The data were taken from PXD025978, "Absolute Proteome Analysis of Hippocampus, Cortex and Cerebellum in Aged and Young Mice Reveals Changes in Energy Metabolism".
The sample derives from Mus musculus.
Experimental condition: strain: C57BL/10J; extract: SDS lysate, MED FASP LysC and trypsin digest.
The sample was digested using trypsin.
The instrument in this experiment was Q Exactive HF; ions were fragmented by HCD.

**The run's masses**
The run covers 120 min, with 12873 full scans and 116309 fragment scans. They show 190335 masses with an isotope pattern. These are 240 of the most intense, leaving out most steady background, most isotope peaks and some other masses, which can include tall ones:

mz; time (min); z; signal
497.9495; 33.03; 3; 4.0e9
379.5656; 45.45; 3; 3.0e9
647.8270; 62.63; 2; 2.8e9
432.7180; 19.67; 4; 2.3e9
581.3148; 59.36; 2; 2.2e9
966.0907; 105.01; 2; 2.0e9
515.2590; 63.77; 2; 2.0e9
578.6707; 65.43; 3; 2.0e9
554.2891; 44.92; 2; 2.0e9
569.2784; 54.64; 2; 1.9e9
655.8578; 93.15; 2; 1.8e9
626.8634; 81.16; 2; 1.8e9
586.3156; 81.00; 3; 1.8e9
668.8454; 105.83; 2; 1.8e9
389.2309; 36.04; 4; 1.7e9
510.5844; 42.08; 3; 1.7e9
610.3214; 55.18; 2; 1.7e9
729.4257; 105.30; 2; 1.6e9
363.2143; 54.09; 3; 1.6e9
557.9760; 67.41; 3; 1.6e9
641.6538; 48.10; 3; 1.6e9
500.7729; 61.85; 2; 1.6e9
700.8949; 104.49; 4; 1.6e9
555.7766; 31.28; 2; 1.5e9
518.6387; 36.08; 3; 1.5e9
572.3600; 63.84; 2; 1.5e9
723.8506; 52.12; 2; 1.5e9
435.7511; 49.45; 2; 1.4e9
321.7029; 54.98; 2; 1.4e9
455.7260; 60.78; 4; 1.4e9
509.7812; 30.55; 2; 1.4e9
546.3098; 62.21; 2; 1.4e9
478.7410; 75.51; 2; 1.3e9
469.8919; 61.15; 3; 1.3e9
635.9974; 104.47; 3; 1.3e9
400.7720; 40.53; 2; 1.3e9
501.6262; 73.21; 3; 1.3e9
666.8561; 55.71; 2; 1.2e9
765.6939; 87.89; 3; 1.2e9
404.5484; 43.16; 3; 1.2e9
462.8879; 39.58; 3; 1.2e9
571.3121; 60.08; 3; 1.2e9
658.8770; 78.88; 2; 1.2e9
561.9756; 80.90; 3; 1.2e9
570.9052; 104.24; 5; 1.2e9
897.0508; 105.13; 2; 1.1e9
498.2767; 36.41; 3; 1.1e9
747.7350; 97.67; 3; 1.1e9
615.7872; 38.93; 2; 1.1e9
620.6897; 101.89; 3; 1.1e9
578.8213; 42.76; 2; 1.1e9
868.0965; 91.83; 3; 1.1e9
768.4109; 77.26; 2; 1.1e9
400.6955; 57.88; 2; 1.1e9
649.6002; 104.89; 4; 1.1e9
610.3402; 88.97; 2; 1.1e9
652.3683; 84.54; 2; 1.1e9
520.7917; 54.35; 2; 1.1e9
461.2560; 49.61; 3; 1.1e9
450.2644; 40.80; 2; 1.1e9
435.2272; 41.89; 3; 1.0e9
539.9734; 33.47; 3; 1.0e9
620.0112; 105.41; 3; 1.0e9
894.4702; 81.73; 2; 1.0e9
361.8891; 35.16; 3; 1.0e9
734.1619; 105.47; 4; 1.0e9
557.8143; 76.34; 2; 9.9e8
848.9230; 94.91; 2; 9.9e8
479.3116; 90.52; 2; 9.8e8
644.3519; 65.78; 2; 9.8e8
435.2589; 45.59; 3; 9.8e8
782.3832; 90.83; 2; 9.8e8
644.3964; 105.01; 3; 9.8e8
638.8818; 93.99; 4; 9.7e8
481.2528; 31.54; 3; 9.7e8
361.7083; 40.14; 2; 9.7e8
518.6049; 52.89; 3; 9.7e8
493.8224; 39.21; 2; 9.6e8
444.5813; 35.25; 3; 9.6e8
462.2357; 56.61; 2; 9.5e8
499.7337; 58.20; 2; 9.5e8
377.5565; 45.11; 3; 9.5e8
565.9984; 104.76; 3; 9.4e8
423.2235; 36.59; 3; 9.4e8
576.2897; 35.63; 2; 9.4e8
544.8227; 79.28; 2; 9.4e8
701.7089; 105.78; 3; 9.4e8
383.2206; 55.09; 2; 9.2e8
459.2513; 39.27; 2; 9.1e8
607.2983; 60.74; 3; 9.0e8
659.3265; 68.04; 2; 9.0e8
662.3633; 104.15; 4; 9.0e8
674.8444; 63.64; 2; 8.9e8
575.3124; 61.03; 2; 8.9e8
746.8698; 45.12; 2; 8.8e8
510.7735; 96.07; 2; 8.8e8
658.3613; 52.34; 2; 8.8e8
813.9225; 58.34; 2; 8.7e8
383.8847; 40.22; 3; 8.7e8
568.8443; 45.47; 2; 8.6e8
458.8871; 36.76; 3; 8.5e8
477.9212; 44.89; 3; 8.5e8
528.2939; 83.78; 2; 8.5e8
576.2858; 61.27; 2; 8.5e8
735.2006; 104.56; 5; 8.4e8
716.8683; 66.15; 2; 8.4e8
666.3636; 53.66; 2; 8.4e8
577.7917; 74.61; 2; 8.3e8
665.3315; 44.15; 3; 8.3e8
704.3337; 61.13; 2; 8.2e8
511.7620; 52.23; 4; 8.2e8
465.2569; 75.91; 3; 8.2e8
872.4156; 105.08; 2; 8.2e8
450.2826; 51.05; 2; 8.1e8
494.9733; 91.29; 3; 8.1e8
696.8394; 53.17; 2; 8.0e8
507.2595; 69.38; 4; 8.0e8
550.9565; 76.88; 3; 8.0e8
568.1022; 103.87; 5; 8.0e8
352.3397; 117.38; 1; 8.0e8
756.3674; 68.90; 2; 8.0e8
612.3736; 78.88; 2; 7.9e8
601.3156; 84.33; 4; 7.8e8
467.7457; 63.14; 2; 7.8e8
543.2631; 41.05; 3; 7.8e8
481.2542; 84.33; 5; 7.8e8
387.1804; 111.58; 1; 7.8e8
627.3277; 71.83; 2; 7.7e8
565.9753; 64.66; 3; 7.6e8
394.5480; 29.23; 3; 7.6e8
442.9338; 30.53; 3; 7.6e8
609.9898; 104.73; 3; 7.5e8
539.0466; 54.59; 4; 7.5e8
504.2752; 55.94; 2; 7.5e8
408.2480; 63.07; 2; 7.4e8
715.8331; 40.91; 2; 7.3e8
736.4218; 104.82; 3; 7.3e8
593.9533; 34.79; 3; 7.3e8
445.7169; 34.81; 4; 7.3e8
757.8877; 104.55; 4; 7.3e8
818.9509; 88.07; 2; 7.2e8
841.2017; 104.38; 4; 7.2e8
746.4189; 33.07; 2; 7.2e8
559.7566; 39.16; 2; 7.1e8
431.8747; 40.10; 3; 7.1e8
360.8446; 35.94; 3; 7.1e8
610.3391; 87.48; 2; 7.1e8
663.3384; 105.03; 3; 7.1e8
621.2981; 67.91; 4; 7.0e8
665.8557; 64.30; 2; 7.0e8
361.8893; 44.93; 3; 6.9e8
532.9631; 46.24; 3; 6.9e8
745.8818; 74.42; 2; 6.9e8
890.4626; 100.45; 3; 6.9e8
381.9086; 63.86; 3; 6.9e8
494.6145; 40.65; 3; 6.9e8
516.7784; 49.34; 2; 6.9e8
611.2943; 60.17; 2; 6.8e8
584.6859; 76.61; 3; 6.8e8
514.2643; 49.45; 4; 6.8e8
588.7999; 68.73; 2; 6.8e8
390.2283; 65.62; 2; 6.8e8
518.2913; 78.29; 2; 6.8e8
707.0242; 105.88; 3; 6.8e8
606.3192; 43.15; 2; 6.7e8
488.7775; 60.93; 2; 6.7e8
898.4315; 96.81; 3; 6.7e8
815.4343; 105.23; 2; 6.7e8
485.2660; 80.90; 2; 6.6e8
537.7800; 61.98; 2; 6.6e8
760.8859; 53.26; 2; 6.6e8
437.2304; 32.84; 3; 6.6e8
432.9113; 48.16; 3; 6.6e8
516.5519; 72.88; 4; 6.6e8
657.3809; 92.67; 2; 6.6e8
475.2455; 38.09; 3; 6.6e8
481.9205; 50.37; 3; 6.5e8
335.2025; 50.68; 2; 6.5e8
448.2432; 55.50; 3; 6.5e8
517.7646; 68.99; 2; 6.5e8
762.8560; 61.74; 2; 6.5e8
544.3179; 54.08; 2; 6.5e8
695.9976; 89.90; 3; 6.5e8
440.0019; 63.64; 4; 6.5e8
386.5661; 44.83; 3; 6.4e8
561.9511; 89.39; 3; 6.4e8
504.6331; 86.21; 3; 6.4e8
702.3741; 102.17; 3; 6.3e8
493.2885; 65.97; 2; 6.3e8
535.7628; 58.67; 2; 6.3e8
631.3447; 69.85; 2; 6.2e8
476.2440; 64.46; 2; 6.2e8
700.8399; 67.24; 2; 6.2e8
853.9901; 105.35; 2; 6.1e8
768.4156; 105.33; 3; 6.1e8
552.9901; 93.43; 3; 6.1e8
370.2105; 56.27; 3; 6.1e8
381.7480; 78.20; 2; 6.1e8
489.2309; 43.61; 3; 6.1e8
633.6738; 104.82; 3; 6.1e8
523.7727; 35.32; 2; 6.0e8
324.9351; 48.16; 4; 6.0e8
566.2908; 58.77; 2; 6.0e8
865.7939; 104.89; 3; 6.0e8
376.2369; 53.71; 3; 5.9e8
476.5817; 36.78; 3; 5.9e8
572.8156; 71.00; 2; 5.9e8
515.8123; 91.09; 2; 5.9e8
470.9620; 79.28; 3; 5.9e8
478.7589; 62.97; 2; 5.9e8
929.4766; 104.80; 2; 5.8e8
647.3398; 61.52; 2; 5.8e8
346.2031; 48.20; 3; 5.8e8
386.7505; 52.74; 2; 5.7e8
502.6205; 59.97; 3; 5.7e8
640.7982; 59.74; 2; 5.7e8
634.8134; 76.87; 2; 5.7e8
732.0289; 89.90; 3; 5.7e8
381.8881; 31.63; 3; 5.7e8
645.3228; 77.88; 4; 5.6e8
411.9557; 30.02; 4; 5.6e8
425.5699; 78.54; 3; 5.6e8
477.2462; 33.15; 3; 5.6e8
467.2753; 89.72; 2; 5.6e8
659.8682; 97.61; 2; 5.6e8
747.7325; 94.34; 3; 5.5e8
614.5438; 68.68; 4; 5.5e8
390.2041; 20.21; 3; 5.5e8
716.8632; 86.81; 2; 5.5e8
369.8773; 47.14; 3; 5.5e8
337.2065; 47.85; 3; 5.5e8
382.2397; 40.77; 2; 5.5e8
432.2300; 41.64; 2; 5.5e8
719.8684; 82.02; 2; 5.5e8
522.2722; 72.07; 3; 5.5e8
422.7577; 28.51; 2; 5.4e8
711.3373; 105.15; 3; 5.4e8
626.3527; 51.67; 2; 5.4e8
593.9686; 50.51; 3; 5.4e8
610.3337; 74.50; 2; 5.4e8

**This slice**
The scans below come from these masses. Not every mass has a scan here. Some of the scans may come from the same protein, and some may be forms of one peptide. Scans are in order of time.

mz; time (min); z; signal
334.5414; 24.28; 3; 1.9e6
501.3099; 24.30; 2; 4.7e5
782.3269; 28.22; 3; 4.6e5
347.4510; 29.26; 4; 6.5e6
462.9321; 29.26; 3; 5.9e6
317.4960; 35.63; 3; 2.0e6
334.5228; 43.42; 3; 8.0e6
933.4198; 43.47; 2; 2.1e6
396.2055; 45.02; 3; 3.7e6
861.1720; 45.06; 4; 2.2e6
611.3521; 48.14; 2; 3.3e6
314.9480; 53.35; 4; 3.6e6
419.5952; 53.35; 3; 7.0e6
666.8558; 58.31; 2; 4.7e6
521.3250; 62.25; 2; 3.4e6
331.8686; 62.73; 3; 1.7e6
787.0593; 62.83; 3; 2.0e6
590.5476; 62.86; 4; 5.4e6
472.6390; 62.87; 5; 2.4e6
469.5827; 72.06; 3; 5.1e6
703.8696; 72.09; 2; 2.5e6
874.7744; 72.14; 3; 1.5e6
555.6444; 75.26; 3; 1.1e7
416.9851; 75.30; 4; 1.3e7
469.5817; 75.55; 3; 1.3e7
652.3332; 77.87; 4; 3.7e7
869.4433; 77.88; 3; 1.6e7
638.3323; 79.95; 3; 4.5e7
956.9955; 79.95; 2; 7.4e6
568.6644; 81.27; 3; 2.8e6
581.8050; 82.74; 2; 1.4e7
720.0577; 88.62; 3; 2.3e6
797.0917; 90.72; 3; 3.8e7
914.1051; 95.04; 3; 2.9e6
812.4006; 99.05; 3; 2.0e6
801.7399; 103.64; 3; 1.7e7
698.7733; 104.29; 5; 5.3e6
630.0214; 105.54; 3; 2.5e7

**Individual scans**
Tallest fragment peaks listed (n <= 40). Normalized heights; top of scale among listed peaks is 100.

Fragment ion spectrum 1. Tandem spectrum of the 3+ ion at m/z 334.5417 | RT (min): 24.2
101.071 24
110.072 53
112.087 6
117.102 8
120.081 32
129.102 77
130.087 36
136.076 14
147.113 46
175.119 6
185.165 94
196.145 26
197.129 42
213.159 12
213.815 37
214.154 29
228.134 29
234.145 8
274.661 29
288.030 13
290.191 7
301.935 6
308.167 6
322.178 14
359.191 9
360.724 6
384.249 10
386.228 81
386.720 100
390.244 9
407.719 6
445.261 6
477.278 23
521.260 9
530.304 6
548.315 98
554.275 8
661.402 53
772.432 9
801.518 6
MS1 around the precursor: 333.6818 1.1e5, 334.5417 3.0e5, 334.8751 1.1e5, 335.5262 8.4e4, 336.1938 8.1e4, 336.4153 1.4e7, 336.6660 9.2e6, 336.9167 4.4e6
Hits:
- LVQIASRSK, firm
Source protein: Heterogeneous nuclear ribonucleoprotein U-like protein 2 (Hnrnpul2, Q00PI9)
Matched peaks: {"386.720": "y(7)-17(2+)", "548.315": "y(5)", "185.165": "a(2)", "386.228": "y(7)-18(2+)", "129.102": "y(1)-18", "661.402": "y(6)", "147.113": "y(1)", "130.087": "y(1)-17", "274.661": "y(5)(2+)", "228.134": "VQ internal", "101.071": "immonium Q", "477.278": "y(4)", "213.159": "b(2)", "390.244": "y(3)", "772.432": "y(7)-17", "234.145": "y(2)", "530.304": "y(5)-18", "112.087": "immonium R-17"}

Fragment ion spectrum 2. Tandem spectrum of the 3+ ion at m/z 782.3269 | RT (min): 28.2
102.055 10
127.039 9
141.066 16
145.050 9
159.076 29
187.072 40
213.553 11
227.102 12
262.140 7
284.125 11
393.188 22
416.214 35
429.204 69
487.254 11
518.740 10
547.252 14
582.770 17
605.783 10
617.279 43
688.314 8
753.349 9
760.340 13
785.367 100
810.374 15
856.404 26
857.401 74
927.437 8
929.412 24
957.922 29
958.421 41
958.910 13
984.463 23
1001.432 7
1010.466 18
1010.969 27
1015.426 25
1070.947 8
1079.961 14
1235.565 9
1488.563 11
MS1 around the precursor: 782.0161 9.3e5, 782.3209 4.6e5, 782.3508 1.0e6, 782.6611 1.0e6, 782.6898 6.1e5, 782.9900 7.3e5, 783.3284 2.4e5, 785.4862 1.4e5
Hits:
- GEEDGPEERSGDETPGSEAPGDK, good
Source protein: Heterogeneous nuclear ribonucleoprotein U-like protein 2 (Hnrnpul2, Q00PI9)
Matched peaks: {"857.401": "y(9)", "429.204": "y(9)(2+)", "958.421": "y(19)(2+) M+1", "187.072": "b(2)", "416.214": "y(4)", "159.076": "a(2)", "957.922": "y(19)(2+)", "1015.426": "y(20)(2+)", "929.412": "y(18)(2+)", "1079.961": "y(21)(2+)", "760.340": "y(8)", "227.102": "PE internal", "1488.563": "b(14)", "284.125": "GPE internal", "487.254": "y(5)", "102.055": "immonium E", "1070.947": "y(21)-18(2+)", "262.140": "y(2)"}

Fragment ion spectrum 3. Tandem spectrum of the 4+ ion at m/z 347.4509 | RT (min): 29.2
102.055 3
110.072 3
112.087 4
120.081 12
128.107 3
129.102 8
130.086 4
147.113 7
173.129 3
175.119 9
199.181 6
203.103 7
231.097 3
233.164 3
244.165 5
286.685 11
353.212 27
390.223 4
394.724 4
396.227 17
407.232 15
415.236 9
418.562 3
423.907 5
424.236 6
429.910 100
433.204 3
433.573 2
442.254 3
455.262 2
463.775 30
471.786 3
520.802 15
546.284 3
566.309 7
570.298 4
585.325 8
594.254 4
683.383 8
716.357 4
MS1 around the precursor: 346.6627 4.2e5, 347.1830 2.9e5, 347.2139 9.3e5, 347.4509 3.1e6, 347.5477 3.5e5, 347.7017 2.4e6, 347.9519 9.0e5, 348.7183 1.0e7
Hits:
- VTELRSELQRR, firm
Source protein: Heterogeneous nuclear ribonucleoprotein U-like protein 2 (Hnrnpul2, Q00PI9)
Matched peaks: {"429.910": "y(10)(3+)", "353.212": "y(8)(3+)", "396.227": "y(9)(3+)", "520.802": "y(8)-17(2+)", "286.685": "y(4)(2+)", "175.119": "y(1)", "585.325": "y(9)-17(2+)", "203.103": "TE-28 internal", "394.724": "y(6)(2+)", "112.087": "immonium R-17", "173.129": "a(2)", "442.254": "y(3)-17", "231.097": "TE internal", "102.055": "immonium E"}

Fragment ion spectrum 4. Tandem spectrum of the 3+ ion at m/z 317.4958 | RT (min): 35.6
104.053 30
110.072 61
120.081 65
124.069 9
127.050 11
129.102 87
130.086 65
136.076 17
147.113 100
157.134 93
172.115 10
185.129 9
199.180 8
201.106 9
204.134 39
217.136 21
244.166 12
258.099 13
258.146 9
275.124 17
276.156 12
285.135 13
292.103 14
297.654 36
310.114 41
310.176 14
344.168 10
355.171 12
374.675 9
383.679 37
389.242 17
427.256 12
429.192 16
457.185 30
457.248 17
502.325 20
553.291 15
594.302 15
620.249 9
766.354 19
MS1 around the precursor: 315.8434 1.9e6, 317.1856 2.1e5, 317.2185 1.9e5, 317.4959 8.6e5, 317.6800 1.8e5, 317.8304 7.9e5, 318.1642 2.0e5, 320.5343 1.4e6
Hits:
- AIGDHFYK, firm
Source protein: Protein phosphatase 1G (Ppm1g, Q61074)
Matched peaks: {"147.113": "y(1)", "157.134": "a(2)", "129.102": "y(1)-18", "130.086": "y(1)-17", "120.081": "immonium F", "110.072": "immonium H", "310.114": "GDH internal", "383.679": "y(6)(2+)", "297.654": "y(4)(2+)", "457.185": "GDHF internal", "766.354": "y(6)", "136.076": "immonium Y", "457.248": "y(3)", "594.302": "y(4)", "310.176": "y(2)", "285.135": "HF internal", "355.171": "y(5)(2+)", "374.675": "y(6)-18(2+)", "185.129": "b(2)"}

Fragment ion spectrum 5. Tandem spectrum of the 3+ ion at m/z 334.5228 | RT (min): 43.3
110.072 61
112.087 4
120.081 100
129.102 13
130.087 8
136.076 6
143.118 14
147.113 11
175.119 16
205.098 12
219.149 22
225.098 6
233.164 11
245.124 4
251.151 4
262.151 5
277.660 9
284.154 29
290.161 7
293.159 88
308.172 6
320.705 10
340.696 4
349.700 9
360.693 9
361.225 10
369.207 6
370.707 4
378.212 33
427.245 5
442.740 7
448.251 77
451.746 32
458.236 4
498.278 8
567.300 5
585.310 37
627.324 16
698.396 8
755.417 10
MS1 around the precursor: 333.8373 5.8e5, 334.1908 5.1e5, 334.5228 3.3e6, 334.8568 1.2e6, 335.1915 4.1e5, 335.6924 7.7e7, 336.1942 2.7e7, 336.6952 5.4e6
Hits:
- VFGLHSVSR, firm
Source protein: Dihydropyrimidinase-related protein 1 (Crmp1, P97427)
Matched peaks: {"120.081": "immonium F", "293.159": "y(5)(2+)", "448.251": "y(4)", "110.072": "immonium H", "585.310": "y(5)", "378.212": "y(7)(2+)", "451.746": "y(8)(2+)", "284.154": "y(5)-18(2+)", "219.149": "a(2)", "175.119": "y(1)", "205.098": "FG internal", "755.417": "y(7)", "277.660": "b(5)(2+)", "349.700": "y(6)(2+)", "698.396": "y(6)", "442.740": "y(8)-18(2+)", "308.172": "GLH internal", "369.207": "y(7)-18(2+)", "225.098": "HS internal", "567.300": "y(5)-18", "262.151": "y(2)", "340.696": "y(6)-18(2+)", "112.087": "immonium R-17", "370.707": "b(7)(2+)", "245.124": "y(2)-17", "251.151": "LH internal"}

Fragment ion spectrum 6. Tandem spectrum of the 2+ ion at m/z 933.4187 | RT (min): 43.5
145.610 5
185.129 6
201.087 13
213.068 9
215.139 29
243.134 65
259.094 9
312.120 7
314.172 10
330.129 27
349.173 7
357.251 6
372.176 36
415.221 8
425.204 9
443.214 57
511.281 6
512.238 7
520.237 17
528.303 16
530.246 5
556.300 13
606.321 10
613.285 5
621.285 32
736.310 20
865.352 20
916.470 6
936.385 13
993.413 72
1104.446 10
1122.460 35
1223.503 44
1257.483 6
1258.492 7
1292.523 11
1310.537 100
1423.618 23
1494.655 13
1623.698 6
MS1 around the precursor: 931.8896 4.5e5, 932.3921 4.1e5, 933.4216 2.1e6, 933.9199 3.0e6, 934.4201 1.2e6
Hits:
- LEEALSTEGAEDTGNSDK, firm
Source protein: Protein phosphatase 1G (Ppm1g, Q61074)
Matched peaks: {"1310.537": "y(13)", "993.413": "y(10)", "243.134": "b(2)", "443.214": "b(4)", "1223.503": "y(12)", "372.176": "b(3)", "1122.460": "y(11)", "621.285": "y(6)", "215.139": "a(2)", "330.129": "EEA internal", "1423.618": "y(14)", "865.352": "y(8)", "736.310": "y(7)", "520.237": "y(5)", "528.303": "a(5)", "1494.655": "y(15)", "556.300": "b(5)", "936.385": "y(9)", "201.087": "EA internal", "1292.523": "y(13)-18", "314.172": "EAL internal", "1104.446": "y(11)-18", "259.094": "EE internal", "425.204": "b(4)-18", "415.221": "a(4)", "349.173": "y(3)", "312.120": "EEA-18 internal", "1623.698": "y(16)", "185.129": "AL internal"}

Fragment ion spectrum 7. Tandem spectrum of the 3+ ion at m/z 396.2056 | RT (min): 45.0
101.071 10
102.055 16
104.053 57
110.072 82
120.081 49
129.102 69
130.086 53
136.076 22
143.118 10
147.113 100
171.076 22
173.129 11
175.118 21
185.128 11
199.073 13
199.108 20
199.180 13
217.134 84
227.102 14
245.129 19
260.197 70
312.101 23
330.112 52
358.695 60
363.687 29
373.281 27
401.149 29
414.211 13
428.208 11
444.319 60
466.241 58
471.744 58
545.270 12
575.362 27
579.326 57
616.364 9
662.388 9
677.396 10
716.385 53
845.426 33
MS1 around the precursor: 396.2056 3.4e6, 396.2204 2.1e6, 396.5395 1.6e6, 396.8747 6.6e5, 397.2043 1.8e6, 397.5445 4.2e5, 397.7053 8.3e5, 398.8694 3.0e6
Hits:
- PFPEHLYQR, firm
Source protein: Dihydropyrimidinase-related protein 1 (Crmp1, P97427)
Matched peaks: {"217.134": "a(2)", "110.072": "immonium H", "358.695": "y(5)(2+)", "466.241": "y(3)", "471.744": "y(7)(2+)", "579.326": "y(4)", "716.385": "y(5)", "120.081": "immonium F", "845.426": "y(6)", "136.076": "immonium Y", "175.118": "y(1)", "199.108": "PE-28 internal", "245.129": "b(2)", "102.055": "immonium E", "227.102": "PE internal", "414.211": "y(6)-18(2+)", "101.071": "immonium Q"}

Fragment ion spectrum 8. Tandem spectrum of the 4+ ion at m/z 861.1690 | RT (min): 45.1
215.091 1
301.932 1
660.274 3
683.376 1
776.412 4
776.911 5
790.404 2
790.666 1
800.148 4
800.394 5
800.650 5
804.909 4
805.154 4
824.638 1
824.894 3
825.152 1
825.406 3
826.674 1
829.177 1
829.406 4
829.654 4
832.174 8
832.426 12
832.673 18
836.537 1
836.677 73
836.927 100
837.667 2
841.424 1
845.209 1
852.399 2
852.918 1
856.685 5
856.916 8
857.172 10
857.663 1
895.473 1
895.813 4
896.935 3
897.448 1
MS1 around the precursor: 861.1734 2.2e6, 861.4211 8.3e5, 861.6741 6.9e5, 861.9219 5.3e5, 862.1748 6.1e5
Hits: unidentified

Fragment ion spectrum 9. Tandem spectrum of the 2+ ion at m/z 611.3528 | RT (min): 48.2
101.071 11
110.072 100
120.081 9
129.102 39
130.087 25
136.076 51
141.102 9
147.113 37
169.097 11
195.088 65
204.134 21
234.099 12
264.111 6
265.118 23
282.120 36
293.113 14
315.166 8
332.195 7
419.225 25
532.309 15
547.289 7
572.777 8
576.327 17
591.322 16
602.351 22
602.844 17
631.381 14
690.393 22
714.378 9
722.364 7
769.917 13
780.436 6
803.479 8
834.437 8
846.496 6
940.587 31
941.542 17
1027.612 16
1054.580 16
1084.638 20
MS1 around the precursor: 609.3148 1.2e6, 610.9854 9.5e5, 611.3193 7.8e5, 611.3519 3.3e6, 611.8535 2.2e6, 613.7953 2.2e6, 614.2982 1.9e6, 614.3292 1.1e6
Hits:
- HGSPLVVISQGK, firm
Source protein: Dihydropyrimidinase-related protein 1 (Crmp1, P97427)
Matched peaks: {"110.072": "immonium H", "195.088": "b(2)", "129.102": "y(1)-18", "147.113": "y(1)", "282.120": "b(3)", "940.587": "y(9)", "419.225": "y(4)", "130.087": "y(1)-17", "602.351": "parent-18(2+)", "690.393": "b(7)", "204.134": "y(2)", "1084.638": "y(11)", "602.844": "parent-17(2+)", "1027.612": "y(10)", "591.322": "b(6)", "532.309": "y(5)", "631.381": "y(6)", "101.071": "immonium Q", "803.479": "b(8)", "315.166": "y(3)-17", "332.195": "y(3)", "264.111": "b(3)-18"}

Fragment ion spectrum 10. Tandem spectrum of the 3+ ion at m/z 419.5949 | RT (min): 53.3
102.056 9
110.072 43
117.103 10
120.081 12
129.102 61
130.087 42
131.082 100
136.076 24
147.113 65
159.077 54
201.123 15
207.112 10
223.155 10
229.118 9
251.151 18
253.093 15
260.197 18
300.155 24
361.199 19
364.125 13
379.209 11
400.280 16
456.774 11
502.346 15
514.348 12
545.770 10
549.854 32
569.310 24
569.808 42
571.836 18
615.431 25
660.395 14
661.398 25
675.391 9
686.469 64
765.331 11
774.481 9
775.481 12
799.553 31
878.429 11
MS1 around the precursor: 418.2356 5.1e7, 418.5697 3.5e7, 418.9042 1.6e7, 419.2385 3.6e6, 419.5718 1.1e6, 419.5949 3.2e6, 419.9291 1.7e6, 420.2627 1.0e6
Hits:
- SAADIIALARKK, firm
Source protein: Dihydropyrimidinase-related protein 1 (Crmp1, P97427)
Matched peaks: {"131.082": "a(2)", "147.113": "y(1)", "686.469": "y(6)", "129.102": "y(1)-18", "159.077": "b(2)", "130.087": "y(1)-17", "549.854": "y(10)(2+)", "799.553": "y(7)", "615.431": "y(5)", "300.155": "ADI internal", "400.280": "y(7)(2+)", "201.123": "DI-28 internal", "502.346": "y(4)", "229.118": "DI internal"}

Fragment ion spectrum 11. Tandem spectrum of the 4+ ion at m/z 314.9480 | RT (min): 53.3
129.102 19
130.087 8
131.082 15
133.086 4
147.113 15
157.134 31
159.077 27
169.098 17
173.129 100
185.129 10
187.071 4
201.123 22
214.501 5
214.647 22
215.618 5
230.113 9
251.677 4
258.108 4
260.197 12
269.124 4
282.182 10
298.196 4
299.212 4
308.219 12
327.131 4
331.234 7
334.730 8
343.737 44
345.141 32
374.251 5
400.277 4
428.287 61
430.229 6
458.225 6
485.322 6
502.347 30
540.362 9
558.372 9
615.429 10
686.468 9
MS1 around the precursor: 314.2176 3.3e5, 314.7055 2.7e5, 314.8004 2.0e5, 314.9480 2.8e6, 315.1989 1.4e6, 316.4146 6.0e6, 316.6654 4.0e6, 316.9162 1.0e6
The same neutral mass as scan 10, at another charge and at about the same time. Recurring here: scan 10's b(2), y(1), y(4), y(5), y(6) and y(7)(2+).
Hits:
- SAADIIALARKK, firm
Source protein: Dihydropyrimidinase-related protein 1 (Crmp1, P97427)
Matched peaks: {"343.737": "y(6)(2+)", "345.141": "b(4)", "502.347": "y(4)", "159.077": "b(2)", "129.102": "y(1)-18", "131.082": "a(2)", "147.113": "y(1)", "308.219": "y(5)(2+)", "615.429": "y(5)", "686.468": "y(6)", "230.113": "b(3)", "130.087": "y(1)-17", "458.225": "b(5)", "485.322": "y(4)-17", "430.229": "a(5)", "400.277": "y(7)(2+)", "258.108": "AAD internal", "327.131": "b(4)-18", "251.677": "y(4)(2+)"}

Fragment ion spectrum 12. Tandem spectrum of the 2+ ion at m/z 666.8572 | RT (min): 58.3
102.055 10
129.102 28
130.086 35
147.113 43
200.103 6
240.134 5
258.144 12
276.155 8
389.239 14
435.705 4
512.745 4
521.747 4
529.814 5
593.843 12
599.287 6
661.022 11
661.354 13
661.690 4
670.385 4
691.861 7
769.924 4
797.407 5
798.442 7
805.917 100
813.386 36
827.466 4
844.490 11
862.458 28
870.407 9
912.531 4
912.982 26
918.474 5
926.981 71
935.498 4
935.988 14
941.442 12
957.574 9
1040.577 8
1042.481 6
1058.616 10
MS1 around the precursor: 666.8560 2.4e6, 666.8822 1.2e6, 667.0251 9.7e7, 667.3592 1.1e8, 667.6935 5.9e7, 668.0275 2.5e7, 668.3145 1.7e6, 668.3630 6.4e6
Hits: not identified

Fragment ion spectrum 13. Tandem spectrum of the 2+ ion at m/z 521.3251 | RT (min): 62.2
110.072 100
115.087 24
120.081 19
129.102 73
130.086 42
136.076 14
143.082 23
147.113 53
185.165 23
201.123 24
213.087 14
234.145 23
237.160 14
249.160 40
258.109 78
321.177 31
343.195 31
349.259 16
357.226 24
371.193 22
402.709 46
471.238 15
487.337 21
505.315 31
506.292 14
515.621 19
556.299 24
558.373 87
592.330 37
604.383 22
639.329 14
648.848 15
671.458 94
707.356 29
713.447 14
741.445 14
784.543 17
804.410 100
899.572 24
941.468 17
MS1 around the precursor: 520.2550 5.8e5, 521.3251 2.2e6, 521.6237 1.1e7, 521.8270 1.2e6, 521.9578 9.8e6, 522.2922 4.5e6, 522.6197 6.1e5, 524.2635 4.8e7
Hits:
- AADIIALARK, firm
Source protein: Dihydropyrimidinase-related protein 1 (Crmp1, P97427)
Matched peaks: {"671.458": "y(6)", "558.373": "y(5)", "258.109": "b(3)", "129.102": "y(1)-18", "147.113": "y(1)", "130.086": "y(1)-17", "899.572": "y(8)", "357.226": "y(3)-17", "115.087": "a(2)", "143.082": "b(2)", "371.193": "b(4)", "487.337": "y(4)", "784.543": "y(7)"}

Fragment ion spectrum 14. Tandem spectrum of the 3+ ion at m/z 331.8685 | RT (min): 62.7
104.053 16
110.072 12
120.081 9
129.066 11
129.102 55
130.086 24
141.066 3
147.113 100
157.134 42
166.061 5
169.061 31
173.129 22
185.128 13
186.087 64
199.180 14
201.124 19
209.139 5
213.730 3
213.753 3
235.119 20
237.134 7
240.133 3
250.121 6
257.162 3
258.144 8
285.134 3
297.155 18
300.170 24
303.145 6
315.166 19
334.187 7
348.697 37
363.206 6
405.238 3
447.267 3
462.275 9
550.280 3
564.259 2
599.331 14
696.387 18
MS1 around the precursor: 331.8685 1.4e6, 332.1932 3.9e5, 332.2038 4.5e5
Hits:
- ALLPHVLCK, firm
Source protein: Heterogeneous nuclear ribonucleoprotein U-like protein 2 (Hnrnpul2, Q00PI9)
Matched peaks: {"147.113": "y(1)", "129.102": "y(1)-18", "157.134": "a(2)", "348.697": "y(6)(2+)", "130.086": "y(1)-17", "300.170": "y(5)(2+)", "235.119": "PH internal", "696.387": "y(6)", "599.331": "y(5)", "185.128": "b(2)", "110.072": "immonium H", "462.275": "y(4)", "334.187": "PHV internal", "237.134": "HV internal", "363.206": "y(3)", "250.121": "y(2)", "209.139": "HV-28 internal", "550.280": "PHVLC internal", "405.238": "y(7)(2+)"}

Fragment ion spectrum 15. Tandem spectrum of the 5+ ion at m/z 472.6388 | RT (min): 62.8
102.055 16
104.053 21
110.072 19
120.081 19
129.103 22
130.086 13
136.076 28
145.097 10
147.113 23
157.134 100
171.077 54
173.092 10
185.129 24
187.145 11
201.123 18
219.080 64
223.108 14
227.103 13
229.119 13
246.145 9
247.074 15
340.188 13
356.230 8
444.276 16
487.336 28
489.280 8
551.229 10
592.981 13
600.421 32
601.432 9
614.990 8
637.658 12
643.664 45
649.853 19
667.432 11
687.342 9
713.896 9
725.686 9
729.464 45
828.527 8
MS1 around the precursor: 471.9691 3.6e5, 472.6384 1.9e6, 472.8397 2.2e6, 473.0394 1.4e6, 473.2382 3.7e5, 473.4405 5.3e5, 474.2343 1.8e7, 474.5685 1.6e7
Hits:
- ALDMSYDHKPEDEVELARIK, firm
Source protein: Protein phosphatase 1G (Ppm1g, Q61074)
Matched peaks: {"157.134": "a(2)", "219.080": "MS internal", "643.664": "y(16)(3+)", "729.464": "y(6)", "600.421": "y(5)", "487.336": "y(4)", "136.076": "immonium Y", "185.129": "b(2)", "147.113": "y(1)", "129.103": "y(1)-18", "104.053": "immonium M", "649.853": "y(11)(2+)", "110.072": "immonium H", "201.123": "LD-28 internal", "102.055": "immonium E", "247.074": "DM internal", "227.103": "PE internal", "229.119": "LD internal", "130.086": "y(1)-17", "687.342": "y(17)(3+)", "713.896": "y(12)(2+)", "725.686": "y(18)(3+)", "828.527": "y(7)", "356.230": "y(6)-18(2+)"}

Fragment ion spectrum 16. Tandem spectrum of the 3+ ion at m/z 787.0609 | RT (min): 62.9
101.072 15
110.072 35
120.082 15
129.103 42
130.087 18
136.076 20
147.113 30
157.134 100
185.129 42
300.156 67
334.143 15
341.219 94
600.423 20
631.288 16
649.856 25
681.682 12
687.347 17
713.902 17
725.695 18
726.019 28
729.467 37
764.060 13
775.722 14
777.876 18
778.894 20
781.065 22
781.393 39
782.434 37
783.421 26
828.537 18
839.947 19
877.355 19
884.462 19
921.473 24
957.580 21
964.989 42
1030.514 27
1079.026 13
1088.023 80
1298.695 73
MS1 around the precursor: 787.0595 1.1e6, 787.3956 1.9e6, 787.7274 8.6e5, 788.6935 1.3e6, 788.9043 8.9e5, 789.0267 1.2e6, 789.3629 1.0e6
Same neutral mass as scan 15, in a different charge state and at about the same time. Recurring here: scan 15's b(2), y(1), y(5), y(6), y(7), y(11)(2+), y(12)(2+) and y(17)(3+).
Hits:
- ALDMSYDHKPEDEVELARIK, firm
Source protein: Protein phosphatase 1G (Ppm1g, Q61074)
Matched peaks: {"157.134": "a(2)", "1088.023": "y(18)(2+)", "1298.695": "y(11)", "300.156": "b(3)", "129.103": "y(1)-18", "185.129": "b(2)", "964.989": "y(16)(2+)", "781.393": "parent-17(3+)", "729.467": "y(6)", "782.434": "y(13)(2+)", "110.072": "immonium H", "147.113": "y(1)", "1030.514": "y(17)(2+)", "649.856": "y(11)(2+)", "921.473": "y(15)(2+)", "781.065": "parent-18(3+)", "957.580": "y(8)", "136.076": "immonium Y", "600.423": "y(5)", "839.947": "y(14)(2+)", "828.537": "y(7)", "130.087": "y(1)-17", "687.347": "y(17)(3+)", "713.902": "y(12)(2+)", "1079.026": "y(18)-18(2+)"}

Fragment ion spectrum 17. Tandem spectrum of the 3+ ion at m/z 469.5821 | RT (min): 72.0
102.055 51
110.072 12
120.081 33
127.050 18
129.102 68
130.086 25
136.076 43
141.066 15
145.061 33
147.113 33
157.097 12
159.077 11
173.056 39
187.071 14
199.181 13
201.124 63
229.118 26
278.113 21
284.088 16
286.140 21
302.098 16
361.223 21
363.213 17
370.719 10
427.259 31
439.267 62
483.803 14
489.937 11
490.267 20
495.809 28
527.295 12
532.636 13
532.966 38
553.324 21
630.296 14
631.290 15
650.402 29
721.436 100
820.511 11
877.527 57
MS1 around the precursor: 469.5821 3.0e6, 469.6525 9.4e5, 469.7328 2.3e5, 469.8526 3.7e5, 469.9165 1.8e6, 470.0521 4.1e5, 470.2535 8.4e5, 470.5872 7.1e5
Hits:
- N[+0.9840]GEDLGVAFRISK, firm
Source protein: Heterogeneous nuclear ribonucleoprotein U-like protein 2 (Hnrnpul2, Q00PI9)
Matched peaks: {"721.436": "y(6)", "129.102": "y(1)-18", "201.124": "IS internal", "439.267": "y(8)(2+)", "877.527": "y(8)", "102.055": "immonium E", "173.056": "b(2)", "145.061": "a(2)", "120.081": "immonium F", "147.113": "y(1)", "650.402": "y(5)", "495.809": "y(9)(2+)", "229.118": "DL internal", "130.086": "y(1)-17", "361.223": "y(6)(2+)", "553.324": "y(10)(2+)", "286.140": "DLG internal", "284.088": "b(3)-18", "302.098": "b(3)", "187.071": "GE internal", "157.097": "GV internal", "820.511": "y(7)", "159.077": "GE-28 internal"}

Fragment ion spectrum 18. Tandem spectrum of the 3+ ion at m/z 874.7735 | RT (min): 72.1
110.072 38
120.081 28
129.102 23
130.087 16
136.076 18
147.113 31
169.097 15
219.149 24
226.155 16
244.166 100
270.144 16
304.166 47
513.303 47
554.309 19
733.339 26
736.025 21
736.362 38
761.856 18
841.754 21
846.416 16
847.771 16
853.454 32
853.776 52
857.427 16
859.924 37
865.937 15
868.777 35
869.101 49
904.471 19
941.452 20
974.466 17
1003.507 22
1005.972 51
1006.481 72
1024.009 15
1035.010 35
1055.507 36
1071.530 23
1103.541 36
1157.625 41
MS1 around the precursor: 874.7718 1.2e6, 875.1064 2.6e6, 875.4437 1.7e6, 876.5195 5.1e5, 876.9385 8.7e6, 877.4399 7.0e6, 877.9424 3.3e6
Hits:
- VFGLHSVSRGM[+15.9949]YDGPVYEVPATPK, good
Source protein: Dihydropyrimidinase-related protein 1 (Crmp1, P97427)
Matched peaks: {"244.166": "y(2)", "1006.481": "b(18)(2+) M+1", "1005.972": "b(18)(2+)", "869.101": "parent-17(3+)", "513.303": "y(5)", "304.166": "b(3)", "1157.625": "y(11)", "110.072": "immonium H", "859.924": "b(16)(2+)", "1055.507": "b(19)(2+)", "1103.541": "y(20)(2+)", "868.777": "parent-18(3+)", "1035.010": "y(19)(2+)", "147.113": "y(1)", "120.081": "immonium F", "219.149": "a(2)", "129.102": "y(1)-18", "1071.530": "y(20)-64(2+)", "841.754": "y(23)(3+)", "941.452": "b(17)(2+)", "904.471": "y(8)", "554.309": "b(5)", "761.856": "b(14)(2+)", "136.076": "immonium Y", "130.087": "y(1)-17", "270.144": "PAT internal", "226.155": "y(2)-18", "169.097": "PA internal"}

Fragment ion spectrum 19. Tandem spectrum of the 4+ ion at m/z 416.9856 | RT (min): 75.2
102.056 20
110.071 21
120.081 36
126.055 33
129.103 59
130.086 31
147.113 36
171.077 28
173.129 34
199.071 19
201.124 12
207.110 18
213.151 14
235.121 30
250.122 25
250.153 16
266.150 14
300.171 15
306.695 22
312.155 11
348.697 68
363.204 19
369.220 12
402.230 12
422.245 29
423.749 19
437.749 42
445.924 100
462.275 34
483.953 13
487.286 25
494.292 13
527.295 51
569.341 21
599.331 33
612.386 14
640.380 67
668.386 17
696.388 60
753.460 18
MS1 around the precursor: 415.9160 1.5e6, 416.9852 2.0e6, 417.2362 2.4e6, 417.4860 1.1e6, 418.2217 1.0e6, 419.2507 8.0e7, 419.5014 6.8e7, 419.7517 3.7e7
Against scan 14, this peptide measures about 671.33 Da heavier. The peaks in common include that scan's y(1), y(2), y(3), y(4), y(5), y(5)(2+), y(6) and y(6)(2+).
Hits:
- ESLADRALLPHVLCK, firm
Source protein: Heterogeneous nuclear ribonucleoprotein U-like protein 2 (Hnrnpul2, Q00PI9)
Matched peaks: {"445.924": "y(12)(3+)", "348.697": "y(6)(2+)", "696.388": "y(6)", "129.103": "y(1)-18", "147.113": "y(1)", "173.129": "SL-28 internal", "462.275": "y(4)", "599.331": "y(5)", "130.086": "y(1)-17", "235.121": "PH internal", "422.245": "y(11)(3+)", "250.122": "y(2)", "110.071": "immonium H", "102.056": "a(1)", "199.071": "b(2)-18", "363.204": "y(3)", "668.386": "y(12)(2+)", "300.171": "y(5)(2+)", "201.124": "SL internal", "312.155": "b(3)-18"}

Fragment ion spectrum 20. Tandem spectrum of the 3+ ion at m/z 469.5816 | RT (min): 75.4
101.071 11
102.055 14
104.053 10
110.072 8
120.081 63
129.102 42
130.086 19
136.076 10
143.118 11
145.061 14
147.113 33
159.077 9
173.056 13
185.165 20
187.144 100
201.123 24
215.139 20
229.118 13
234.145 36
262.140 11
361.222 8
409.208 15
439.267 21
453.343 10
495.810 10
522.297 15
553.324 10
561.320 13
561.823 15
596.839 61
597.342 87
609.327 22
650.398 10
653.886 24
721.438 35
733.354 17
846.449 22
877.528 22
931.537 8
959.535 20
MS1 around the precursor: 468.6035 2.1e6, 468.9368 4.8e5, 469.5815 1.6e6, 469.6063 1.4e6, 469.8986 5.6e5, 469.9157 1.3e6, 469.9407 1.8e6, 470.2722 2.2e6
Same precursor as scan 17, but 3 min later. Recurring here: that scan's y(1), y(5), y(6), y(6)(2+), y(8), y(8)(2+), y(9)(2+) and y(10)(2+).
Hits:
- N[+0.9840]GEDLGVAFRISK, firm
Source protein: Heterogeneous nuclear ribonucleoprotein U-like protein 2 (Hnrnpul2, Q00PI9)
Matched peaks: {"120.081": "immonium F", "129.102": "y(1)-18", "234.145": "y(2)", "721.438": "y(6)", "147.113": "y(1)", "609.327": "y(11)-17(2+)", "877.528": "y(8)", "439.267": "y(8)(2+)", "130.086": "y(1)-17", "102.055": "immonium E", "145.061": "a(2)", "173.056": "b(2)", "650.398": "y(5)", "553.324": "y(10)(2+)", "495.810": "y(9)(2+)", "361.222": "y(6)(2+)"}

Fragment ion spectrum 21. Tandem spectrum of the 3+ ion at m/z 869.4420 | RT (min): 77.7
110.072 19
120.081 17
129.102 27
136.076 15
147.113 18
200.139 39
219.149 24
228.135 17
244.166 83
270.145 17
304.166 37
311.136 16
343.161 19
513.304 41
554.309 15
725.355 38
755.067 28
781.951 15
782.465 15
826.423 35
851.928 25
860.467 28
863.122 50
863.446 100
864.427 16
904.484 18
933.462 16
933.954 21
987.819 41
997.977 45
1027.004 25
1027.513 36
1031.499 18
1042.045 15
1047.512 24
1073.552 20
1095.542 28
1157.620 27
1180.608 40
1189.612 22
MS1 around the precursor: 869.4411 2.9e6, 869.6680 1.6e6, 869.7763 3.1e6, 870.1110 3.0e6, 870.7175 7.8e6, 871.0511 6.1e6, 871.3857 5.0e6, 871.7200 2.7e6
Against scan 18, this peptide measures about 15.99 Da lighter. The peaks in common include scan 18's b(3), b(5), y(1), y(2), y(5), y(8) and y(11). Moved by the same mass, divided by the ion's charge: that scan's b(16)(2+) to 851.928, b(17)(2+) to 933.462, b(18)(2+) to 997.977, b(19)(2+) to 1047.512, y(19)(2+) to 1027.004.
Hits:
- VFGLHSVSRGMYDGPVYEVPATPK, firm
Source protein: Dihydropyrimidinase-related protein 1 (Crmp1, P97427)
Matched peaks: {"863.446": "parent-18(3+)", "244.166": "y(2)", "997.977": "b(18)(2+)", "513.304": "y(5)", "1180.608": "y(22)(2+)", "725.355": "b(13)(2+)", "304.166": "b(3)", "1027.513": "y(19)(2+) M+1", "1095.542": "y(20)(2+)", "1157.620": "y(11)", "129.102": "y(1)-18", "1027.004": "y(19)(2+)", "851.928": "b(16)(2+)", "219.149": "a(2)", "1047.512": "b(19)(2+)", "933.954": "y(17)(2+)", "110.072": "immonium H", "904.484": "y(8)", "147.113": "y(1)", "120.081": "immonium F", "270.145": "PAT internal", "933.462": "b(17)(2+)", "136.076": "immonium Y", "554.309": "b(5)"}

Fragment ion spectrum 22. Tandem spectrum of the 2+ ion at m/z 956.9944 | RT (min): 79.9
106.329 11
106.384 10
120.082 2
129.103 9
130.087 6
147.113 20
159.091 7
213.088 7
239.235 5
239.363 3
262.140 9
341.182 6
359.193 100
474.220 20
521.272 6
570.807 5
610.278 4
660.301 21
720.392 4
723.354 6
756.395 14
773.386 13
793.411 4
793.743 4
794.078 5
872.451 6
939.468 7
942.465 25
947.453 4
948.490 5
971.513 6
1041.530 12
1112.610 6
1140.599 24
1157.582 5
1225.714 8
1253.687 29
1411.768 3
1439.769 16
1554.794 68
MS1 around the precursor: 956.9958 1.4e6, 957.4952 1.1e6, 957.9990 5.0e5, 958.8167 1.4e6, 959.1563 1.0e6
Hits:
- GRIAVGSDADVVIWDPDK, firm
Source protein: Dihydropyrimidinase-related protein 1 (Crmp1, P97427)
Matched peaks: {"359.193": "y(3)", "1554.794": "b(15)", "1253.687": "b(13)", "942.465": "b(10)", "1140.599": "b(12)", "660.301": "y(5)", "147.113": "y(1)", "474.220": "y(4)", "1439.769": "b(14)", "756.395": "b(8)", "773.386": "y(6)", "1041.530": "b(11)", "129.103": "y(1)-18", "262.140": "y(2)", "159.091": "immonium W", "213.088": "DP internal", "1112.610": "a(12)", "130.087": "y(1)-17", "872.451": "y(7)", "521.272": "b(11)(2+)", "971.513": "y(8)", "341.182": "y(3)-18", "1157.582": "y(10)", "570.807": "b(12)(2+)", "948.490": "parent-17(2+)", "720.392": "b(14)(2+)", "1411.768": "a(14)"}

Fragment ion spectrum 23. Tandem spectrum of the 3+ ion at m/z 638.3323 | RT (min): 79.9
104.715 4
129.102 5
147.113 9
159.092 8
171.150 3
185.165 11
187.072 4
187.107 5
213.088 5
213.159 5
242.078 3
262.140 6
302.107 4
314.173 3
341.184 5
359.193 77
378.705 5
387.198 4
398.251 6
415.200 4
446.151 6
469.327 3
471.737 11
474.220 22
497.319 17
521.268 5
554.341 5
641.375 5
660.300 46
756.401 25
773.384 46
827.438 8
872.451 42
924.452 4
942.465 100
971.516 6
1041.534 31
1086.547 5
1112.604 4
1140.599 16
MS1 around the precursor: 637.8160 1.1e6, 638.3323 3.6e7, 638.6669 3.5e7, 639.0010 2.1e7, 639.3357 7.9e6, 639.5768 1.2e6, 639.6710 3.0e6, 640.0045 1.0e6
The same neutral mass as scan 22, in a different charge state and at about the same time. The peaks in common include scan 22's y(1), y(2), y(3), y(4), y(5), y(6), y(7) and y(8).
Hits:
- GRIAVGSDADVVIWDPDK, firm
Source protein: Dihydropyrimidinase-related protein 1 (Crmp1, P97427)
Matched peaks: {"942.465": "b(10)", "359.193": "y(3)", "660.300": "y(5)", "773.384": "y(6)", "872.451": "y(7)", "1041.534": "b(11)", "756.401": "b(8)", "474.220": "y(4)", "497.319": "b(5)", "1140.599": "b(12)", "471.737": "b(10)(2+)", "185.165": "VI-28 internal", "147.113": "y(1)", "159.092": "immonium W", "827.438": "b(9)", "262.140": "y(2)", "971.516": "y(8)", "398.251": "b(4)", "129.102": "y(1)-18", "378.705": "b(8)(2+)", "213.159": "VI internal", "521.268": "b(11)(2+)", "554.341": "b(6)", "1086.547": "y(9)", "341.184": "y(3)-18", "213.088": "DP internal", "641.375": "b(7)", "1112.604": "a(12)", "415.200": "IWD internal", "187.072": "DA internal", "924.452": "b(10)-18", "387.198": "y(6)(2+)", "314.173": "DVV internal", "469.327": "a(5)"}

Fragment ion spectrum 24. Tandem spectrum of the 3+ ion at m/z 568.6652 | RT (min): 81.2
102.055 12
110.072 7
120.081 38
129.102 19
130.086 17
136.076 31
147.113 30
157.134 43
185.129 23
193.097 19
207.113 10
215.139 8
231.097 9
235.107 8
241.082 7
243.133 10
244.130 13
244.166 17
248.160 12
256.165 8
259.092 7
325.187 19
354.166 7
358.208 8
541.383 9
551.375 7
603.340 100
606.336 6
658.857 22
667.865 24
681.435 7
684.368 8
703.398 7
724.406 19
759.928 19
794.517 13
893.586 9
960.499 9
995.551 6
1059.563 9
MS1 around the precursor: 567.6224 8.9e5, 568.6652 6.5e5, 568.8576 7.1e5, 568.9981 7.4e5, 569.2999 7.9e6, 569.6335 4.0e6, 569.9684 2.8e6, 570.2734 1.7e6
Hits:
- AIAIAGRINCPVYITK as its M+1 isotope, good
Source protein: Dihydropyrimidinase-related protein 1 (Crmp1, P97427)
Matched peaks: {"157.134": "a(2)", "136.076": "immonium Y", "147.113": "y(1)", "667.865": "y(12)(2+)", "185.129": "b(2)", "658.857": "y(12)-18(2+)", "759.928": "y(14)(2+)", "724.406": "y(13)(2+)", "129.102": "y(1)-18", "130.086": "y(1)-17", "248.160": "y(2)", "256.165": "b(3)", "703.398": "y(6)-17"}

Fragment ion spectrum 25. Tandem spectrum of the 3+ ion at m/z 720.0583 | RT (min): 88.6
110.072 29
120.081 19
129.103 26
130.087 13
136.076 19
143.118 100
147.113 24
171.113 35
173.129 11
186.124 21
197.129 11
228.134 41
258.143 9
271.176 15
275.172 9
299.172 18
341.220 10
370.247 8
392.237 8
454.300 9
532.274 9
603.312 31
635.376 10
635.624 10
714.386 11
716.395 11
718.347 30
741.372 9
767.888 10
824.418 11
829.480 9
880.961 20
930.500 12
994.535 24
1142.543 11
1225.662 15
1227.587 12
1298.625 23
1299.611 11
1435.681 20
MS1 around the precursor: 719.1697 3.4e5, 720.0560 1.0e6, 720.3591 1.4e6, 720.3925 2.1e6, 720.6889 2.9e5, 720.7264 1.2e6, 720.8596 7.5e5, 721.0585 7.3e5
Hits:
- GLGAVILVHAEN[-17.0265]GDLIAQEQK, fair
Source protein: Dihydropyrimidinase-related protein 1 (Crmp1, P97427), if the peptide is right
Matched peaks: {"143.118": "a(2)", "228.134": "b(3)", "171.113": "b(2)", "603.312": "y(5)", "718.347": "y(13)(2+)", "110.072": "immonium H", "129.103": "y(1)-18", "994.535": "y(19)(2+)", "147.113": "y(1)", "1298.625": "y(12)", "880.961": "y(16)(2+)", "1435.681": "y(13)", "299.172": "b(4)", "271.176": "a(4)", "130.087": "y(1)-17", "930.500": "y(17)(2+)", "1227.587": "y(11)", "714.386": "parent-17(3+)", "716.395": "y(6)", "824.418": "y(15)(2+)", "341.220": "LGAV internal", "258.143": "y(2)-17", "275.172": "y(2)", "829.480": "y(7)", "532.274": "y(4)"}

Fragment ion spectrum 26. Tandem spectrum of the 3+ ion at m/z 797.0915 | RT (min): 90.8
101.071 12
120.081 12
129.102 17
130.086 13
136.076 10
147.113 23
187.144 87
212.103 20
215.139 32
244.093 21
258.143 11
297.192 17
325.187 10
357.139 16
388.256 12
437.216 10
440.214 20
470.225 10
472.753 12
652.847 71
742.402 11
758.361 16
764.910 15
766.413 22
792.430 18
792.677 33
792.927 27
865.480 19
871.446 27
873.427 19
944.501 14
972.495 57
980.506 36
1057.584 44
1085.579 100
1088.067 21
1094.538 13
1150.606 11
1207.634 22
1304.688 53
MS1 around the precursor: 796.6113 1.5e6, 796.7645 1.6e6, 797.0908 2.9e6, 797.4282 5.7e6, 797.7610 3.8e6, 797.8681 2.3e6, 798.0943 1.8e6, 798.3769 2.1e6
Hits:
- TIEANGRMVIPGGIDVNTYLQK, firm
Source protein: Dihydropyrimidinase-related protein 1 (Crmp1, P97427)
Matched peaks: {"1085.579": "b(10)", "187.144": "a(2)", "652.847": "y(12)(2+)", "972.495": "b(9)", "1304.688": "y(12)", "1057.584": "a(10)", "980.506": "y(8)", "215.139": "b(2)", "147.113": "y(1)", "1207.634": "y(11)", "766.413": "y(6)", "1088.067": "y(20)(2+)", "440.214": "PGGID internal", "212.103": "PGG internal", "873.427": "b(8)", "865.480": "y(7)", "129.102": "y(1)-18", "944.501": "a(9)", "130.086": "y(1)-17", "101.071": "immonium Q", "388.256": "y(3)", "1150.606": "y(10)", "258.143": "y(2)-17", "325.187": "IPGG internal", "437.216": "b(8)(2+)", "136.076": "immonium Y"}

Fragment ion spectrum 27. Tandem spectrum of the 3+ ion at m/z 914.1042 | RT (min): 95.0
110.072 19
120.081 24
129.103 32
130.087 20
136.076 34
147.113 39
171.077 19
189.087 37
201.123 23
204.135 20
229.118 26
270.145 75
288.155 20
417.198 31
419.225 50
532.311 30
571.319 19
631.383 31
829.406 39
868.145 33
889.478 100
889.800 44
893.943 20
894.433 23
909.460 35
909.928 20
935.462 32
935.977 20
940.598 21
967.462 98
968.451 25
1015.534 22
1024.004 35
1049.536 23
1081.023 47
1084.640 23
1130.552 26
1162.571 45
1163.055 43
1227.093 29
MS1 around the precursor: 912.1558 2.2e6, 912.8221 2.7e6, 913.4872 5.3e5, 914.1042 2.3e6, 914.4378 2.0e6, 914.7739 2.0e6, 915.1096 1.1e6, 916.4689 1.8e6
Relative to scan 9, the neutral mass is about 1518.60 Da heavier. The peaks in common include that scan's y(1), y(2), y(4), y(5), y(6) and y(11).
Hits:
- STVEYNIFEGM[+15.9949]ECHGSPLVVISQGK, firm
Source protein: Dihydropyrimidinase-related protein 1 (Crmp1, P97427)
Matched peaks: {"967.462": "y(18)(2+)", "270.145": "b(3)-18", "419.225": "y(4)", "1081.023": "y(20)(2+)", "1162.571": "y(21)(2+)", "829.406": "y(16)(2+)", "147.113": "y(1)", "189.087": "b(2)", "1024.004": "y(19)(2+)", "136.076": "immonium Y", "129.103": "y(1)-18", "935.462": "y(18)-64(2+)", "631.383": "y(6)", "417.198": "b(4)", "532.311": "y(5)", "1227.093": "y(22)(2+)", "1130.552": "y(21)-64(2+)", "229.118": "VE internal", "120.081": "immonium F", "1084.640": "y(11)", "201.123": "TV internal", "130.087": "y(1)-17", "204.135": "y(2)", "288.155": "b(3)", "171.077": "b(2)-18", "110.072": "immonium H"}

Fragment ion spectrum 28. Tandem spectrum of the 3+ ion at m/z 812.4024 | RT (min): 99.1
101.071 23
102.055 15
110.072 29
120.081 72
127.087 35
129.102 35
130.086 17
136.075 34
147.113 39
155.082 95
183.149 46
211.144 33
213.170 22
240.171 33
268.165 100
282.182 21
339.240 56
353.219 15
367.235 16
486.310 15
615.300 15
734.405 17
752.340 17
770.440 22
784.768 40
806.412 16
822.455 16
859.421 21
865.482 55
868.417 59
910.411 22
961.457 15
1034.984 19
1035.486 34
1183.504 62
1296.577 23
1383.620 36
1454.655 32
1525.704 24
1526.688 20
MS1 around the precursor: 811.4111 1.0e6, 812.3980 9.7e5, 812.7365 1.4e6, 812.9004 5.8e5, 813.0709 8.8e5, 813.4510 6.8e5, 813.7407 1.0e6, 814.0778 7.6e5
Hits:
- GPLVFGEPIAASLGTDGTHYW[+31.9898]SK, good
Source protein: Dihydropyrimidinase-related protein 1 (Crmp1, P97427)
Matched peaks: {"268.165": "b(3)", "155.082": "b(2)", "120.081": "immonium F", "1183.504": "y(10)", "868.417": "y(16)(2+)", "339.240": "a(4)", "183.149": "PL-28 internal", "147.113": "y(1)", "1383.620": "y(12)", "129.102": "y(1)-18", "127.087": "a(2)", "1035.486": "y(19)(2+) M+1", "136.075": "immonium Y", "240.171": "a(3)", "211.144": "PL internal", "1454.655": "y(13)", "110.072": "immonium H", "1525.704": "y(14)", "1296.577": "y(11)", "910.411": "y(7)", "282.182": "PIA internal", "859.421": "y(16)-18(2+)", "1034.984": "y(19)(2+)", "130.086": "y(1)-17", "752.340": "y(5)", "367.235": "b(4)", "961.457": "y(18)(2+)", "102.055": "immonium E", "353.219": "PIAA internal"}

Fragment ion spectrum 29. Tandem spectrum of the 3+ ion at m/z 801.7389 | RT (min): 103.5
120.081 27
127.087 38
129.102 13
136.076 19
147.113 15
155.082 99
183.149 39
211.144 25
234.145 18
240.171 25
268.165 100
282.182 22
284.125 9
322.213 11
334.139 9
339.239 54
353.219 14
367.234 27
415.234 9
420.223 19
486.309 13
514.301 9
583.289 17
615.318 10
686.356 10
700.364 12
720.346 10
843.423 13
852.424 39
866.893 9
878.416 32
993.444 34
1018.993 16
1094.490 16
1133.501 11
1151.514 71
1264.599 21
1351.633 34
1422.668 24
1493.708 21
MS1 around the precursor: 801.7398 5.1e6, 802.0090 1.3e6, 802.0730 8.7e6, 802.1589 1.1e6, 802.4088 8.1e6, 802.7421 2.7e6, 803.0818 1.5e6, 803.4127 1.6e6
Compared with scan 28, this peptide measures about 31.99 Da lighter. Recurring here: scan 28's b(2), b(3), b(4) and y(1). Moved by the same mass: that scan's y(5) to 720.346, y(7) to 878.416, y(10) to 1151.514, y(11) to 1264.599, y(12) to 1351.633.
Hits:
- GPLVFGEPIAASLGTDGTHYWSK, firm
Source protein: Dihydropyrimidinase-related protein 1 (Crmp1, P97427)
Matched peaks: {"268.165": "b(3)", "155.082": "b(2)", "1151.514": "y(10)", "339.239": "a(4)", "852.424": "y(16)(2+)", "183.149": "PL-28 internal", "127.087": "a(2)", "993.444": "y(8)", "1351.633": "y(12)", "878.416": "y(7)", "367.234": "b(4)", "120.081": "immonium F", "211.144": "PL internal", "240.171": "a(3)", "1422.668": "y(13)", "282.182": "PIA internal", "1264.599": "y(11)", "1493.708": "y(14)", "136.076": "immonium Y", "420.223": "y(3)", "234.145": "y(2)", "583.289": "y(4)", "1018.993": "y(19)(2+)", "1094.490": "y(9)", "147.113": "y(1)", "353.219": "PIAA internal", "843.423": "y(16)-18(2+)", "486.309": "a(5)", "129.102": "y(1)-18", "700.364": "b(7)", "1133.501": "y(10)-18", "720.346": "y(5)", "284.125": "GEP internal", "514.301": "b(5)", "334.139": "FGE internal"}

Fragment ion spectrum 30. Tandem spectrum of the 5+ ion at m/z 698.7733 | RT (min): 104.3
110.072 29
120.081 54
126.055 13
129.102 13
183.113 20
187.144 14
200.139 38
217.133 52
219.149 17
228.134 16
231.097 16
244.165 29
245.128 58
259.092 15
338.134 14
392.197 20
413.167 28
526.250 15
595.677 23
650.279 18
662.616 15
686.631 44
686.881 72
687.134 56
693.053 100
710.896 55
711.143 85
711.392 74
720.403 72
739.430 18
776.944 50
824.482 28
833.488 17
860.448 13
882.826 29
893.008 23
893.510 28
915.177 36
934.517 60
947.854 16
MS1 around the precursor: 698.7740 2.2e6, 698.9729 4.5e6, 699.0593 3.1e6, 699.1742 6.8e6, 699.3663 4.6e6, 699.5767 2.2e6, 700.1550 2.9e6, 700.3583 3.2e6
Hits:
- EEPFFPPPEEFVFIHAVPVEERVRTAVPPK, good
Source protein: Heterogeneous nuclear ribonucleoprotein U-like protein 2 (Hnrnpul2, Q00PI9)
Matched peaks: {"120.081": "immonium F", "915.177": "y(24)(3+)", "244.165": "y(2)", "110.072": "immonium H", "882.826": "y(23)(3+)", "824.482": "y(15)(2+)", "893.510": "y(16)(2+) M+1", "595.677": "y(16)(3+)", "893.008": "y(16)(2+)", "392.197": "PFF internal", "739.430": "y(13)(2+)", "650.279": "b(5)", "231.097": "a(2)", "259.092": "b(2)", "338.134": "b(3)-18", "129.102": "y(1)-18"}

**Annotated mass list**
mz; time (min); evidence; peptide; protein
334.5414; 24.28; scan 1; LVQIASRSK; Hnrnpul2
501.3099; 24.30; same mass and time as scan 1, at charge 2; LVQIASRSK; Hnrnpul2
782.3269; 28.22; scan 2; GEEDGPEERSGDETPGSEAPGDK; Hnrnpul2
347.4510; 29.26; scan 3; VTELRSELQRR; Hnrnpul2
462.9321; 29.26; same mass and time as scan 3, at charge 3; VTELRSELQRR; Hnrnpul2
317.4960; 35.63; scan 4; AIGDHFYK; Ppm1g
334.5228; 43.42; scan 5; VFGLHSVSR; Crmp1
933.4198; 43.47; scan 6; LEEALSTEGAEDTGNSDK; Ppm1g
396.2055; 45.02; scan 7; PFPEHLYQR; Crmp1
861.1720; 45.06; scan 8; unlabelled; -
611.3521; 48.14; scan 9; HGSPLVVISQGK; Crmp1
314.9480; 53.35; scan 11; SAADIIALARKK; Crmp1
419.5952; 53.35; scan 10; SAADIIALARKK; Crmp1
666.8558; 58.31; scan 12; unlabelled; -
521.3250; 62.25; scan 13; AADIIALARK; Crmp1
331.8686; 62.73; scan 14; ALLPHVLCK; Hnrnpul2
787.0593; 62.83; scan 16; ALDMSYDHKPEDEVELARIK; Ppm1g
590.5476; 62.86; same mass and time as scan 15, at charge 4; ALDMSYDHKPEDEVELARIK; Ppm1g
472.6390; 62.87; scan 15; ALDMSYDHKPEDEVELARIK; Ppm1g
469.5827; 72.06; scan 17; N[+0.9840]GEDLGVAFRISK; Hnrnpul2
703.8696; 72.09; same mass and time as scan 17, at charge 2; N[+0.9840]GEDLGVAFRISK; Hnrnpul2
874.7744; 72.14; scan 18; VFGLHSVSRGM[+15.9949]YDGPVYEVPATPK; Crmp1
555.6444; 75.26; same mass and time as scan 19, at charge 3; ESLADRALLPHVLCK; Hnrnpul2
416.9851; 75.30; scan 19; ESLADRALLPHVLCK; Hnrnpul2
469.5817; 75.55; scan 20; N[+0.9840]GEDLGVAFRISK; Hnrnpul2
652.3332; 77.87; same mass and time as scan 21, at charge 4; VFGLHSVSRGMYDGPVYEVPATPK; Crmp1
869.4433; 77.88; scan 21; VFGLHSVSRGMYDGPVYEVPATPK; Crmp1
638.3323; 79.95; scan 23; GRIAVGSDADVVIWDPDK; Crmp1
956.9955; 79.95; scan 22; GRIAVGSDADVVIWDPDK; Crmp1
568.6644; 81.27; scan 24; AIAIAGRINCPVYITK as its M+1 isotope; Crmp1
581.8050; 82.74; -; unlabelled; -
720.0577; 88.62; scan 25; GLGAVILVHAEN[-17.0265]GDLIAQEQK (uncertain); Crmp1, if the peptide is right
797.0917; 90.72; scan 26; TIEANGRMVIPGGIDVNTYLQK; Crmp1
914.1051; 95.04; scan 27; STVEYNIFEGM[+15.9949]ECHGSPLVVISQGK; Crmp1
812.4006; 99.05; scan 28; GPLVFGEPIAASLGTDGTHYW[+31.9898]SK; Crmp1
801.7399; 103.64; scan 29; GPLVFGEPIAASLGTDGTHYWSK; Crmp1
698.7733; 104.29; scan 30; EEPFFPPPEEFVFIHAVPVEERVRTAVPPK; Hnrnpul2
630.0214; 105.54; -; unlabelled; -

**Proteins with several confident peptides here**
- Scans 1, 2, 3, 14, 17, 19, 20 and 30: 7 peptides of Heterogeneous nuclear ribonucleoprotein U-like protein 2 (Hnrnpul2, Q00PI9). These scans cover residues 8-18, 150-172, 377-404, 416-445 and 520-528 of its 745 residues.
- Scans 4, 6, 15 and 16: 3 peptides of Protein phosphatase 1G (Ppm1g, Q61074). These scans cover residues 356-375, 396-403 and 519-536 of its 542 residues.
- Scans 5, 7, 9, 10, 11, 13, 18, 21, 22, 23, 24, 26, 27, 28 and 29: 11 peptides of Dihydropyrimidinase-related protein 1 (Crmp1, P97427). These scans cover residues 57-78, 239-254, 259-293, 399-416, 427-451, 473-481 and 488-511 of its 572 residues. Scan 25 may belong here too.